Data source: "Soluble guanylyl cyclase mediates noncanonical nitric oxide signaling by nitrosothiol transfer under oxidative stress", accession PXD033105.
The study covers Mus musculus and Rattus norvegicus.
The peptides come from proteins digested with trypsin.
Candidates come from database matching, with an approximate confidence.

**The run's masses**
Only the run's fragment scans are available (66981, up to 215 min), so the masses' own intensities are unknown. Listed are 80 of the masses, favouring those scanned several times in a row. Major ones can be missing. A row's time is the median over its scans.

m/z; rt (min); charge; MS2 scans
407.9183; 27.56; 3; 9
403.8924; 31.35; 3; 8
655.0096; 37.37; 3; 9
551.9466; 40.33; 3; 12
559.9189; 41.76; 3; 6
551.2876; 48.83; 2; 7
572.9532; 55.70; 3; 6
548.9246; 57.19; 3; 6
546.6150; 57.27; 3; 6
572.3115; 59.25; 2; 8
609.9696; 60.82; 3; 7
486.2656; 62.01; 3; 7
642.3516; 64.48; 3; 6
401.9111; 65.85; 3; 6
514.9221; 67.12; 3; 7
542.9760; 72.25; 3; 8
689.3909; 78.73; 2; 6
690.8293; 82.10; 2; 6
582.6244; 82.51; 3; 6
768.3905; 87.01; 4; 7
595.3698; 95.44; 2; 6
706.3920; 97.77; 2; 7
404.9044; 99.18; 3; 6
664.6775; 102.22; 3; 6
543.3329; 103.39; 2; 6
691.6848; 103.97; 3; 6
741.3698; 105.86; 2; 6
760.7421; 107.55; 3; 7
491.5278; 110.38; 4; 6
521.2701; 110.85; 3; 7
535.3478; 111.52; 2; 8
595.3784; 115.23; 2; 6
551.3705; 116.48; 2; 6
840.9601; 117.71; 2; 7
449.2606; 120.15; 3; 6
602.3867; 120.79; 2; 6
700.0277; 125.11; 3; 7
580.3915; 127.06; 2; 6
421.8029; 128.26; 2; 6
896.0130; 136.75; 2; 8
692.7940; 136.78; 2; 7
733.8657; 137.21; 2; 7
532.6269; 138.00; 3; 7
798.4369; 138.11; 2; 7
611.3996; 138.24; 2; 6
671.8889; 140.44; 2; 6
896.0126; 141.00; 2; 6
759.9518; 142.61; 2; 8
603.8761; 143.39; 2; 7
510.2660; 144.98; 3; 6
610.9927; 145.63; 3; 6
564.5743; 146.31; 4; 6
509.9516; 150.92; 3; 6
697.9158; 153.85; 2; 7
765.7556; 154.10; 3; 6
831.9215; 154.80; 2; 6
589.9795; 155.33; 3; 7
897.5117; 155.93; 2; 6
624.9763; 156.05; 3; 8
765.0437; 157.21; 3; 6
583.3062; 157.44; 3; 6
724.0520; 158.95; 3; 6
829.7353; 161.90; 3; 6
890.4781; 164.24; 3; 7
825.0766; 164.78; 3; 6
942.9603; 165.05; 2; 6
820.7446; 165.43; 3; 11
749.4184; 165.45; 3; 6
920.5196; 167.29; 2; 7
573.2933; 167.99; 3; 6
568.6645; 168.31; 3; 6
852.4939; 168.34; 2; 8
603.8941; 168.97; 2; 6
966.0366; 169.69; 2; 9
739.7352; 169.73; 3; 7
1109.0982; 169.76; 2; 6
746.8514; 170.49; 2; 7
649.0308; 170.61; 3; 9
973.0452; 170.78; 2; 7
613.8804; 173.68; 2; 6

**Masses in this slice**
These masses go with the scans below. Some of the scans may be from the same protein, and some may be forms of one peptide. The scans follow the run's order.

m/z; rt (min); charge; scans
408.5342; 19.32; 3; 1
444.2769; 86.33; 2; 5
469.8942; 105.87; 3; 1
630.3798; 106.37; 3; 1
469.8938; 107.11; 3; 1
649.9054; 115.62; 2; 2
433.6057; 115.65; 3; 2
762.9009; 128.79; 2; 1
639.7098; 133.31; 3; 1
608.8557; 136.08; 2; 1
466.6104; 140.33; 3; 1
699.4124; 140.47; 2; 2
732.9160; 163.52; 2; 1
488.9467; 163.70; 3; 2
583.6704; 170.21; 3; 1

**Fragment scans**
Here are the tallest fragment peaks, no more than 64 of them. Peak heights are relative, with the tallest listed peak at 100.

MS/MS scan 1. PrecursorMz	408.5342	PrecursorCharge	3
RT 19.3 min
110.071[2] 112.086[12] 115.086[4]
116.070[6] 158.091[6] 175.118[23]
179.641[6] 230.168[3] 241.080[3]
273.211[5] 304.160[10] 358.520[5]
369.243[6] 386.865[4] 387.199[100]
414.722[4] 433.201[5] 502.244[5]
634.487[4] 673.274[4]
Peaks accounted for: none made
Proposed peptides: not identified

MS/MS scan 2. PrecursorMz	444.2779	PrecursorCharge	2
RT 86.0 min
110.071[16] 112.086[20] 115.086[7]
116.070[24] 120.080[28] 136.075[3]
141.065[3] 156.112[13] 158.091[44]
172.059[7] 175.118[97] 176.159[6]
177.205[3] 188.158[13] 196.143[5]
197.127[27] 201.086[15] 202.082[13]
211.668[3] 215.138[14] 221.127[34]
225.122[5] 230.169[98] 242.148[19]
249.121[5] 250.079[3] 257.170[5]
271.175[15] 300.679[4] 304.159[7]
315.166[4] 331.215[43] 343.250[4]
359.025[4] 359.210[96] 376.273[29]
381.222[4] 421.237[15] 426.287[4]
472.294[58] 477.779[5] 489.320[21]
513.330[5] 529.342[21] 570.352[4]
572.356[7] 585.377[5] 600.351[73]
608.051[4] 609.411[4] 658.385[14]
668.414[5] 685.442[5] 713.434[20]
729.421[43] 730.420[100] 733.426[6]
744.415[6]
Peaks accounted for: none made
Proposed peptides: no reliable match

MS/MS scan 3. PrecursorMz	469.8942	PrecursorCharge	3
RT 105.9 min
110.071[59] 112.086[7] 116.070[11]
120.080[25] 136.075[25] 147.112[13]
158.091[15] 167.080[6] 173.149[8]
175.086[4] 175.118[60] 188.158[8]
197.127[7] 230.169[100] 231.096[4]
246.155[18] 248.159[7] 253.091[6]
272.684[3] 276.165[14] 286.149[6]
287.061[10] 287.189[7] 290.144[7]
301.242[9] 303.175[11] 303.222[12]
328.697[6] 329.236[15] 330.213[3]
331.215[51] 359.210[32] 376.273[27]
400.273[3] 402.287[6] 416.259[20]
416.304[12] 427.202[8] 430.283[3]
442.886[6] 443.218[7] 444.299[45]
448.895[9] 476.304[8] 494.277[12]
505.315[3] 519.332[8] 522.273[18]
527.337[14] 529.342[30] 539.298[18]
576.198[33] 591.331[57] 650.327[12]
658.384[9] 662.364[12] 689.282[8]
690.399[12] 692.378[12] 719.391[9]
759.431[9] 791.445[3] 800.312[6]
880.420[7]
Peaks accounted for: {"y1": 175.118, "y2": 290.144, "y3": 427.202, "y4": 576.198, "y5": 689.282, "b1": 331.215, "b2": 444.299, "b3": 591.331, "b4": 719.391, "y1-NH3": 158.091, "y6-NH3": 800.312, "b3-CH4SO": 527.337, "a1": 303.222, "a2": 416.304, "immonium H": 110.071, "immonium R-NH3": 112.086, "whole tag": 230.169}
Proposed peptides:
* [TMT6plex]-TIM[Oxidation]QLC[Methylthio]HDR (prob. 99%)
From: DNA-directed RNA polymerases I, II, and III subunit RPABC1 (Polr2e, B0BNE2, Rattus norvegicus)

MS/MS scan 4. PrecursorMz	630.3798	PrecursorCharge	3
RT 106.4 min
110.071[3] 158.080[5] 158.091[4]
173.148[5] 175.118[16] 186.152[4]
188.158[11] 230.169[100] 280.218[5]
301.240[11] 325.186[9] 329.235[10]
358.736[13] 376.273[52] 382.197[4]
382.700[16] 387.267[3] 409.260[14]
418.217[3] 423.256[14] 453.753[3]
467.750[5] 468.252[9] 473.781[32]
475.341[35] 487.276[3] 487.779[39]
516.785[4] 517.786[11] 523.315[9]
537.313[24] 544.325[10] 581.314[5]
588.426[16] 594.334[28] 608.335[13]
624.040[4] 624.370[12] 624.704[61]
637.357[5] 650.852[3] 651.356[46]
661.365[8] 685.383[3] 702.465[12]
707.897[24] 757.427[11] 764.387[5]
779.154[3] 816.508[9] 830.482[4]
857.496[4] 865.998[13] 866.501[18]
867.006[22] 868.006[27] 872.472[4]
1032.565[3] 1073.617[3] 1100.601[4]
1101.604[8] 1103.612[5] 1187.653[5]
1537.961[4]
Peaks accounted for: {"y1": 376.273, "y2": 475.341, "y3": 588.426, "y4": 702.465, "y5": 816.508, "b2++": 358.736, "b3++": 423.256, "b4++": 487.779, "b5": 1073.617, "b5++": 537.313, "b6": 1187.653, "b6++": 594.334, "b7++": 651.356, "b8++": 707.897, "b9++": 757.427, "precursor-H2O+++": 624.370, "precursor-NH3+++": 624.704, "whole tag": 230.169}
Proposed peptides:
* [TMT6plex]-K[TMT6plex]EEEVNNLVK[TMT6plex] (prob. 99%)
From: Peroxisomal trans-2-enoyl-CoA reductase (Pecr, Q9WVK3, Rattus norvegicus)

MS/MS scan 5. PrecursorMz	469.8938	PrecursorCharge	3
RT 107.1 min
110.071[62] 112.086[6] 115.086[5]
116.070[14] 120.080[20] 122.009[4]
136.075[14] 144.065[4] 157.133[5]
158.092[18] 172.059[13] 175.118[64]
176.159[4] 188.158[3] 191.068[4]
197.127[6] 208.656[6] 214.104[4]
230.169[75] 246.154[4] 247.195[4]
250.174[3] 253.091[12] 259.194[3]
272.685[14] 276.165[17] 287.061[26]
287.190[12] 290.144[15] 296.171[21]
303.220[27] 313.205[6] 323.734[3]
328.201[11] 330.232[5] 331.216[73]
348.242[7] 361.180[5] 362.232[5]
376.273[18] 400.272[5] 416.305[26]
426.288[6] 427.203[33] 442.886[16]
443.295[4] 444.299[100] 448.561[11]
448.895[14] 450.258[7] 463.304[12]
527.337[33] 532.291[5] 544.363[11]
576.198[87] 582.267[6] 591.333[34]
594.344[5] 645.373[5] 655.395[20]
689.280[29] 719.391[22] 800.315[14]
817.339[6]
Same precursor as scan 3. Shared peaks include scan 3's b2, b3, b4, y1, y2, y3, y4 and y5.
Peaks accounted for: {"y1": 175.118, "y2": 290.144, "y3": 427.203, "y3++": 214.104, "y4": 576.198, "y5": 689.280, "y6": 817.339, "b1": 331.216, "b2": 444.299, "b3": 591.333, "b4": 719.391, "y1-NH3": 158.092, "y6-NH3": 800.315, "b2-H2O": 426.288, "b3-CH4SO": 527.337, "b4-CH4SO": 655.395, "a1": 303.220, "a2": 416.305, "precursor-CH4SO+++": 448.561, "int(HD)": 253.091, "int(C[Methylthio]H)": 287.061, "immonium H": 110.071, "immonium R-NH3": 112.086, "whole tag": 230.169, "precursor-CH4SO+++ M+1": 448.895}
Proposed peptides:
* [TMT6plex]-TIM[Oxidation]QLC[Methylthio]HDR (prob. 99%)
From: DNA-directed RNA polymerases I, II, and III subunit RPABC1 (Polr2e, B0BNE2, Rattus norvegicus)

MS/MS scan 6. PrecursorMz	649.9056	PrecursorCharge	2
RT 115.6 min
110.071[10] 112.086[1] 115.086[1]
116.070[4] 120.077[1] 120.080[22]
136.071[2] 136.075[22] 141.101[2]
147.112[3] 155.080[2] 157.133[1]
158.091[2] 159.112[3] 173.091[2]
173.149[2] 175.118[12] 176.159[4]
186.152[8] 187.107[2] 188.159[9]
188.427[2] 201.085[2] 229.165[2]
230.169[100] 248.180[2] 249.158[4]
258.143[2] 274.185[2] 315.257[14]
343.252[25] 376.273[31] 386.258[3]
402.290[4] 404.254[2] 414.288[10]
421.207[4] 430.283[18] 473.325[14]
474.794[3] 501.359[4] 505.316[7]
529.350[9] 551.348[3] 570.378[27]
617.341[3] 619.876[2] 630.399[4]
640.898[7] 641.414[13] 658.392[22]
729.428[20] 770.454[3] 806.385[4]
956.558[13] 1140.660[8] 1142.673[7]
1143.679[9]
Peaks accounted for: {"y1": 376.273, "y2": 473.325, "y3": 570.378, "y4": 641.414, "y5": 770.454, "y7": 956.558, "b1": 343.252, "b2": 430.283, "b3": 529.350, "b4": 658.392, "b5": 729.428, "a1": 315.257, "a2": 402.290, "a3": 501.359, "a4": 630.399, "precursor-H2O++": 640.898, "int(SV-CO)": 159.112, "int(EA-CO)": 173.091, "int(SV)": 187.107, "int(EA)": 201.085, "whole tag": 230.169}
Proposed peptides:
* [TMT6plex]-LSVEAPPK[TMT6plex] (prob. 99%)
From: IST1 homolog (Ist1, Q568Z6, Rattus norvegicus)

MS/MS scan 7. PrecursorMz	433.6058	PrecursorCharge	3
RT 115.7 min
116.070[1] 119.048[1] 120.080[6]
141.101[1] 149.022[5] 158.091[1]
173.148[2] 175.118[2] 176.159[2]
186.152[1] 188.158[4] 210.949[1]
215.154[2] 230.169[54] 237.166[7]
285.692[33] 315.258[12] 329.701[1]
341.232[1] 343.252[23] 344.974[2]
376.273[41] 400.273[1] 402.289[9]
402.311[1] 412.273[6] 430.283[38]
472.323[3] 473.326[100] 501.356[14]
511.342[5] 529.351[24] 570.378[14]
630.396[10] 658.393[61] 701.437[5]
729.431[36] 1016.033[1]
Same neutral mass as scan 6, in a different charge state and at about the same time. Recurring here: scan 6's b1, b2, b3, b4, b5, y1, y2 and y3.
Peaks accounted for: {"y1": 376.273, "y2": 473.326, "y2++": 237.166, "y3": 570.378, "y3++": 285.692, "b1": 343.252, "b2": 430.283, "b3": 529.351, "b4": 658.393, "b5": 729.431, "b2-H2O": 412.273, "b3-H2O": 511.342, "a1": 315.258, "a2": 402.289, "a3": 501.356, "a4": 630.396, "a5": 701.437, "whole tag": 230.169}
Proposed peptides:
* [TMT6plex]-LSVEAPPK[TMT6plex] (prob. 99%)
From: IST1 homolog (Ist1, Q568Z6, Rattus norvegicus)

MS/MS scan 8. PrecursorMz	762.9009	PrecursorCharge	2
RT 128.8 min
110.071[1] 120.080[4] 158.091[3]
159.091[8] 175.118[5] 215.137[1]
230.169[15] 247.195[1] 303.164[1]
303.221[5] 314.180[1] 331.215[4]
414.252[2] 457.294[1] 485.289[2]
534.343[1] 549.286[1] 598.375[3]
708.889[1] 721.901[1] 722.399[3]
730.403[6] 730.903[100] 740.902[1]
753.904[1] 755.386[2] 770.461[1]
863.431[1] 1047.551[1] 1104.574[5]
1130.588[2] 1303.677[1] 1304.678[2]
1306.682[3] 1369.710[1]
Peaks accounted for: {"y1": 175.118, "y8": 863.431, "y10": 1047.551, "b1": 331.215, "b3": 549.286, "y1-NH3": 158.091, "y3-NH3": 314.180, "y11-CH4SO": 1130.588, "b2-CH4SO": 414.252, "b3-CH4SO": 485.289, "b4-CH4SO": 598.375, "a1": 303.221, "precursor-CH4SO++": 730.903, "immonium W": 159.091, "whole tag": 230.169}
Proposed peptides:
* [TMT6plex]-TM[Oxidation]ALTWASSGVR (prob. 90%)
From: Peroxisomal trans-2-enoyl-CoA reductase (Pecr, Q9WVK3, Rattus norvegicus)

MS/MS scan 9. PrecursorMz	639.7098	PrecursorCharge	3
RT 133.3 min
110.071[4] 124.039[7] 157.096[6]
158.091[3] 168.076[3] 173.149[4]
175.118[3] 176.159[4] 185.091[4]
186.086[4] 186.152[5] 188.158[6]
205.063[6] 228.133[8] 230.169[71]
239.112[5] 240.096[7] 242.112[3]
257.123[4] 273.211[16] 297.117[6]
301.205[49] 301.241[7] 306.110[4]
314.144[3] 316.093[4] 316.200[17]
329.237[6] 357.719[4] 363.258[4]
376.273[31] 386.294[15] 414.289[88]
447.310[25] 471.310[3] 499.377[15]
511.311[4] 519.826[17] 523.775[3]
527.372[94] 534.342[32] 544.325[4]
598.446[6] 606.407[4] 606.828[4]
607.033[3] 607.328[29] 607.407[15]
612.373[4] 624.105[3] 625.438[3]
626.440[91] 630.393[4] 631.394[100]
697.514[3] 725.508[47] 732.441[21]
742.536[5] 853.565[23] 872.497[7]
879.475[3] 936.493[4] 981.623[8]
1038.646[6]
Peaks accounted for: {"y1": 376.273, "y2": 447.310, "y3": 534.342, "y4": 631.394, "y4++": 316.200, "y5": 732.441, "y6": 879.475, "y7": 936.493, "b1": 301.205, "b2": 414.289, "b3": 527.372, "b4": 626.440, "b5": 725.508, "b6": 853.565, "b7": 981.623, "b8": 1038.646, "y5-H2O++": 357.719, "y7-CH4SO": 872.497, "y8-H2O++": 523.775, "a1": 273.211, "a2": 386.294, "a3": 499.377, "a4": 598.446, "a5": 697.514, "int(PS-CO)": 157.096, "int(QG-CO)": 158.091, "int(PS)": 185.091, "int(QG)": 186.086, "int(GM[Oxidation])": 205.063, "int(VQ)": 228.133, "int(QQ)": 257.123, "int(GM[Oxidation]T)": 306.110, "int(QQG)": 314.144, "whole tag": 230.169}
Proposed peptides:
* [TMT6plex]-ALIVVQQGM[Oxidation]TPSAK[TMT6plex] (prob. 99%)
From: DNA-directed RNA polymerases I, II, and III subunit RPABC1 (Polr2e, B0BNE2, Rattus norvegicus)

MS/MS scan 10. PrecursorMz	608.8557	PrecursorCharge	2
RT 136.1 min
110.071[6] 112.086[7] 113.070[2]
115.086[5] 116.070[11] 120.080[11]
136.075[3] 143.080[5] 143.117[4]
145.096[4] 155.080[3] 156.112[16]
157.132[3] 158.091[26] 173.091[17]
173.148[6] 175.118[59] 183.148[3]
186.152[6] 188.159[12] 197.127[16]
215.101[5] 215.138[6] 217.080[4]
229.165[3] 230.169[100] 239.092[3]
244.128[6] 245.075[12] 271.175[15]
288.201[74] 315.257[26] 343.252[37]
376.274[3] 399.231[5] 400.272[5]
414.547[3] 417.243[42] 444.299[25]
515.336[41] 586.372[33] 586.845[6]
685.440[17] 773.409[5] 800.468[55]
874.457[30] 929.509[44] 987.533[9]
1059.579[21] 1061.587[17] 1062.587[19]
Peaks accounted for: {"y1": 175.118, "y2": 288.201, "y3": 417.243, "y7": 773.409, "y8": 874.457, "b1": 343.252, "b2": 444.299, "b3": 515.336, "b4": 586.372, "b5": 685.440, "b6": 800.468, "b7": 929.509, "y1-NH3": 158.091, "y2-NH3": 271.175, "y3-H2O": 399.231, "a1": 315.257, "int(AA-CO)": 115.086, "int(AA)": 143.080, "int(TA-CO)": 145.096, "int(TA-H2O)": 155.080, "int(TA)": 173.091, "int(VD)": 215.101, "int(DE-CO)": 217.080, "int(TAA)": 244.128, "int(DE)": 245.075, "immonium R-NH3": 112.086, "whole tag": 230.169}
Proposed peptides:
* [TMT6plex]-LTAAVDELR (prob. 99%)
From: Peroxisomal trans-2-enoyl-CoA reductase (Pecr, Q9WVK3, Rattus norvegicus)

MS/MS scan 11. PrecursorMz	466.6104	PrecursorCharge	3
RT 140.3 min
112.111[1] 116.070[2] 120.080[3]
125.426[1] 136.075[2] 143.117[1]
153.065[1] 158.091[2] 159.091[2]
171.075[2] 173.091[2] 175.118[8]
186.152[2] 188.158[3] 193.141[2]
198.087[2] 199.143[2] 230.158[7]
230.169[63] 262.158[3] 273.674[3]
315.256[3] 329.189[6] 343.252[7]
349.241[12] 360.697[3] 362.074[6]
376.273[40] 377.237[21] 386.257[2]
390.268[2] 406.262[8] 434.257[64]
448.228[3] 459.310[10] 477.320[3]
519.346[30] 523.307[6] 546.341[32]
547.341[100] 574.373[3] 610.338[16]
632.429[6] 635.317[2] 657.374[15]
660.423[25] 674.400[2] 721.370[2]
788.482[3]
Peaks accounted for: {"y1": 376.273, "y2": 523.307, "y2++": 262.158, "y3": 610.338, "b1": 377.237, "b2": 434.257, "b3": 547.341, "b4": 660.423, "b5": 788.482, "y2-CH4SO": 459.310, "y2-CH4SO++": 230.158, "y3-CH4SO": 546.341, "y4-CH4SO": 674.400, "y4-NH3": 721.370, "y4-H2O++": 360.697, "a1": 349.241, "a2": 406.262, "a3": 519.346, "a4": 632.429, "immonium F": 120.080, "whole tag": 230.169}
Proposed peptides:
* [TMT6plex]-FGLIQSM[Oxidation]K[TMT6plex] (prob. 99%)
From: IST1 homolog (Ist1, Q568Z6, Rattus norvegicus)

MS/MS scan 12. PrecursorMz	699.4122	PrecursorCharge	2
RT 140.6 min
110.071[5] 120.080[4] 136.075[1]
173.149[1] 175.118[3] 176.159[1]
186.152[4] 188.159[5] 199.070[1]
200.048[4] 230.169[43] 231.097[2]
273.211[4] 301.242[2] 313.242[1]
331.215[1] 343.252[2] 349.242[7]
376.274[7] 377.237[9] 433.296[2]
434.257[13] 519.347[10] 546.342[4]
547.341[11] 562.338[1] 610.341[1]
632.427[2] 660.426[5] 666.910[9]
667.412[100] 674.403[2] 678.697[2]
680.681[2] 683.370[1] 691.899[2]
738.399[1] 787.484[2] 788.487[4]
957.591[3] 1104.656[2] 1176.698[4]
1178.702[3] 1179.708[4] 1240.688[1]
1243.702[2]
Same neutral mass as scan 11, at another charge and at about the same time. Shared peaks include scan 11's b1, b2, b3, b4, b5, y1 and y3.
Peaks accounted for: {"y1": 376.274, "y3": 610.341, "y4": 738.399, "b1": 377.237, "b2": 434.257, "b3": 547.341, "b4": 660.426, "b5": 788.487, "y3-CH4SO": 546.342, "y4-CH4SO": 674.403, "y5-CH4SO": 787.484, "y7-CH4SO": 957.591, "a1": 349.242, "a3": 519.347, "a4": 632.427, "precursor-CH4SO++": 667.412, "immonium F": 120.080, "whole tag": 230.169}
Proposed peptides:
* [TMT6plex]-FGLIQSM[Oxidation]K[TMT6plex] (prob. 99%)
From: IST1 homolog (Ist1, Q568Z6, Rattus norvegicus)

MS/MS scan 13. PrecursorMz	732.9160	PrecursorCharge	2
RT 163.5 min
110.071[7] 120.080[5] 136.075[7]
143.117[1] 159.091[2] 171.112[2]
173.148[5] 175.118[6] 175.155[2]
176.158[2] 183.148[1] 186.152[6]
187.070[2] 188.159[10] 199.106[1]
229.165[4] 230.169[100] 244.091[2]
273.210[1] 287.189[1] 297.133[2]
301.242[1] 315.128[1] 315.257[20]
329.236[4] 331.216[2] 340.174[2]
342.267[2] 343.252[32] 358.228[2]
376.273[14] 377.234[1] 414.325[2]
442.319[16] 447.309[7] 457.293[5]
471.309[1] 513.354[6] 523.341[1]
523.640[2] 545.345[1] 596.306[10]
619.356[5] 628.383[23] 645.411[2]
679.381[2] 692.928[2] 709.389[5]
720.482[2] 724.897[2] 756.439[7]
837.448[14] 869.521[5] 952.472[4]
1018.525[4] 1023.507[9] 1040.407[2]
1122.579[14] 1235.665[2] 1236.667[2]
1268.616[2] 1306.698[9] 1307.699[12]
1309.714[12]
Peaks accounted for: {"y1": 376.273, "y2": 447.309, "y3": 596.306, "y4": 709.389, "y5": 837.448, "y6": 952.472, "y7": 1023.507, "y8": 1122.579, "b1": 343.252, "b2": 442.319, "b3": 513.354, "b4": 628.383, "b5": 756.439, "b6": 869.521, "b7": 1018.525, "a1": 315.257, "a2": 414.325, "int(VA-CO)": 143.117, "int(VA)": 171.112, "int(AD)": 187.070, "int(DQ)": 244.091, "int(ADQ)": 315.128, "whole tag": 230.169}
Proposed peptides:
* [TMT6plex]-IVADQLC[Methylthio]AK[TMT6plex] (prob. 99%)
From: IST1 homolog (Ist1, Q568Z6, Rattus norvegicus)

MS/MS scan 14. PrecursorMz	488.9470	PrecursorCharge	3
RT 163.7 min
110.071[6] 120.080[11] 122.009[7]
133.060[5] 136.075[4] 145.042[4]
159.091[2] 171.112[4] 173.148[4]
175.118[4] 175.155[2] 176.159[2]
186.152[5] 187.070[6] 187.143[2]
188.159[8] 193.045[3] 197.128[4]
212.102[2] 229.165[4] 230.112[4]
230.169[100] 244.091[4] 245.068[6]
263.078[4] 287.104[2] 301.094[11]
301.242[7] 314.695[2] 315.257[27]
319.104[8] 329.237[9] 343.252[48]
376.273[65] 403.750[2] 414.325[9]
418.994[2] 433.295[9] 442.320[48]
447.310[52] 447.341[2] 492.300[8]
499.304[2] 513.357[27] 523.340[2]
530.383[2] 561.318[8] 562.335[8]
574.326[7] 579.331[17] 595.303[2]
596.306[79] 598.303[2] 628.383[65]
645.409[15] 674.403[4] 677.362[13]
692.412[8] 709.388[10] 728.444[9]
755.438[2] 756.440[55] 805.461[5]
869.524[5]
The same neutral mass as scan 13, at another charge and at about the same time. Shared peaks include that scan's b3, b4, b5, b6, y1, y2, y3 and y4.
Peaks accounted for: {"y1": 376.273, "y2": 447.310, "y3": 596.306, "y4": 709.388, "b1": 343.252, "b2": 442.320, "b3": 513.357, "b4": 628.383, "b5": 756.440, "b6": 869.524, "a1": 315.257, "a2": 414.325, "a5": 728.444, "int(VA)": 171.112, "int(AD)": 187.070, "int(DQ)": 244.091, "whole tag": 230.169}
Proposed peptides:
* [TMT6plex]-IVADQLC[Methylthio]AK[TMT6plex] (prob. 99%)
From: IST1 homolog (Ist1, Q568Z6, Rattus norvegicus)

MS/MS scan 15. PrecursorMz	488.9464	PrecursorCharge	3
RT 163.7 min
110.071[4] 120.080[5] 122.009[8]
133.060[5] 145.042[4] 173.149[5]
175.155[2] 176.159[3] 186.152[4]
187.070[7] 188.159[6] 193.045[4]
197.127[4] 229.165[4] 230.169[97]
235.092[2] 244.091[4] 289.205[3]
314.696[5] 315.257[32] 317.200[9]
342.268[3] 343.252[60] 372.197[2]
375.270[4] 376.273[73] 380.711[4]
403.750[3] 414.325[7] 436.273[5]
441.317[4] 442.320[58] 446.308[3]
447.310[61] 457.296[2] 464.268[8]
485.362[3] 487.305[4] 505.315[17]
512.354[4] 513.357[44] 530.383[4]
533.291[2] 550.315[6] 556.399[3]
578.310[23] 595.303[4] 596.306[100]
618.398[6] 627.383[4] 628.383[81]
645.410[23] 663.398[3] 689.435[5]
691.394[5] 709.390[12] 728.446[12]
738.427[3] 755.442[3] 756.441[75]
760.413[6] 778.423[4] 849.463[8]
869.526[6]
Same neutral mass as scan 13, in a different charge state and at about the same time. Recurring here: scan 13's b3, b4, b5, b6, y1, y2, y3 and y4.
Peaks accounted for: {"y1": 376.273, "y2": 447.310, "y3": 596.306, "y4": 709.390, "b1": 343.252, "b2": 442.320, "b3": 513.357, "b4": 628.383, "b5": 756.441, "b6": 869.526, "b5-H2O": 738.427, "a1": 315.257, "a2": 414.325, "a3": 485.362, "a5": 728.446, "int(AD)": 187.070, "int(DQ)": 244.091, "whole tag": 230.169}
Proposed peptides:
* [TMT6plex]-IVADQLC[Methylthio]AK[TMT6plex] (prob. 99%)
From: IST1 homolog (Ist1, Q568Z6, Rattus norvegicus)

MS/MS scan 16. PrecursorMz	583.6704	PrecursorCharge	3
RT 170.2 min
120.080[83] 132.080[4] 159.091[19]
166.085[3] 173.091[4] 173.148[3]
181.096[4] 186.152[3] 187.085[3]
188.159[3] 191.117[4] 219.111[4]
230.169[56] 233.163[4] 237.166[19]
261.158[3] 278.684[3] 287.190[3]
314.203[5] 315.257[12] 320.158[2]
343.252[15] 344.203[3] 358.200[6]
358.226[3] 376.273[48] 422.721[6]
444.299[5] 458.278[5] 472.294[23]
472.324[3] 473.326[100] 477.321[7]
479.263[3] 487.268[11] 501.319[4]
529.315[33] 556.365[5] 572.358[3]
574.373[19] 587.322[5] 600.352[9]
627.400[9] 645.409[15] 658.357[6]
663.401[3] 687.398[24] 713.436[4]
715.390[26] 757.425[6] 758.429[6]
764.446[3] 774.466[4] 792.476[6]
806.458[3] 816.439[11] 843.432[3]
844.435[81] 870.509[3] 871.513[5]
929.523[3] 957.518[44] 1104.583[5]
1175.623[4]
Peaks accounted for: {"y1": 376.273, "y2": 473.326, "y2++": 237.166, "y3": 574.373, "y4": 645.409, "y5": 792.476, "b1": 343.252, "b2": 472.294, "b3": 529.315, "b4": 715.390, "b5": 844.435, "b6": 957.518, "b7": 1104.583, "b8": 1175.623, "y3-H2O": 556.365, "y3-H2O++": 278.684, "y4-H2O": 627.400, "y4-H2O++": 314.203, "y5-H2O": 774.466, "a1": 315.257, "a2": 444.299, "a3": 501.319, "a4": 687.398, "a5": 816.439, "a6": 929.523, "int(AT)": 173.091, "int(FA-CO)": 191.117, "int(FA)": 219.111, "int(LF-CO)": 233.163, "int(LF)": 261.158, "int(FAT)": 320.158, "immonium F": 120.080, "immonium W": 159.091, "whole tag": 230.169}
Proposed peptides:
* [TMT6plex]-LEGWELFATPK[TMT6plex] (prob. 99%)
From: NADH dehydrogenase [ubiquinone] 1 alpha subcomplex subunit 11 (Ndufa11, Q80W89, Rattus norvegicus)
Another precursor seems to contribute: [TMT6plex]-IDEAVLITWTK[TMT6plex]/3 at m/z 583.02, with b2 458.278, y2 477.321, b3 587.322, b4 658.357, y3 663.401, b5 757.425, y4 764.446, b6 870.509

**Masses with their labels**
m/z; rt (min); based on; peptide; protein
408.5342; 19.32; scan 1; unlabelled; -
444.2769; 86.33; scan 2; unlabelled; -
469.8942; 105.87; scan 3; [TMT6plex]-TIM[Oxidation]QLC[Methylthio]HDR; Polr2e
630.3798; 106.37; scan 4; [TMT6plex]-K[TMT6plex]EEEVNNLVK[TMT6plex]; Pecr
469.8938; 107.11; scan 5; [TMT6plex]-TIM[Oxidation]QLC[Methylthio]HDR; Polr2e
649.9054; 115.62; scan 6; [TMT6plex]-LSVEAPPK[TMT6plex]; Ist1
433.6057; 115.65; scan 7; [TMT6plex]-LSVEAPPK[TMT6plex]; Ist1
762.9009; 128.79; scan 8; [TMT6plex]-TM[Oxidation]ALTWASSGVR; Pecr
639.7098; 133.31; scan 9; [TMT6plex]-ALIVVQQGM[Oxidation]TPSAK[TMT6plex]; Polr2e
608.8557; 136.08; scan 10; [TMT6plex]-LTAAVDELR; Pecr
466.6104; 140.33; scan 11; [TMT6plex]-FGLIQSM[Oxidation]K[TMT6plex]; Ist1
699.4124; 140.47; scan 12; [TMT6plex]-FGLIQSM[Oxidation]K[TMT6plex]; Ist1
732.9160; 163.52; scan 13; [TMT6plex]-IVADQLC[Methylthio]AK[TMT6plex]; Ist1
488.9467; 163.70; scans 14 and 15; [TMT6plex]-IVADQLC[Methylthio]AK[TMT6plex]; Ist1
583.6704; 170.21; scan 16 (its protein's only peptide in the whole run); [TMT6plex]-LEGWELFATPK[TMT6plex]; Ndufa11 (rests on one peptide)

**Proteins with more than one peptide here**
- Scans 3, 5 and 9: 2 peptides of DNA-directed RNA polymerases I, II, and III subunit RPABC1 (Polr2e, B0BNE2, Rattus norvegicus). These scans cover residues 16-24 and 102-115 of its 210 residues.
- Scans 4, 8 and 10: 3 peptides of Peroxisomal trans-2-enoyl-CoA reductase (Pecr, Q9WVK3, Rattus norvegicus). These scans cover residues 55-63, 83-92 and 184-195 of its 303 residues.
- Scans 6, 7, 11, 12, 13, 14 and 15: 3 peptides of IST1 homolog (Ist1, Q568Z6, Rattus norvegicus). These scans cover residues 83-90, 119-127 and 152-159 of its 366 residues.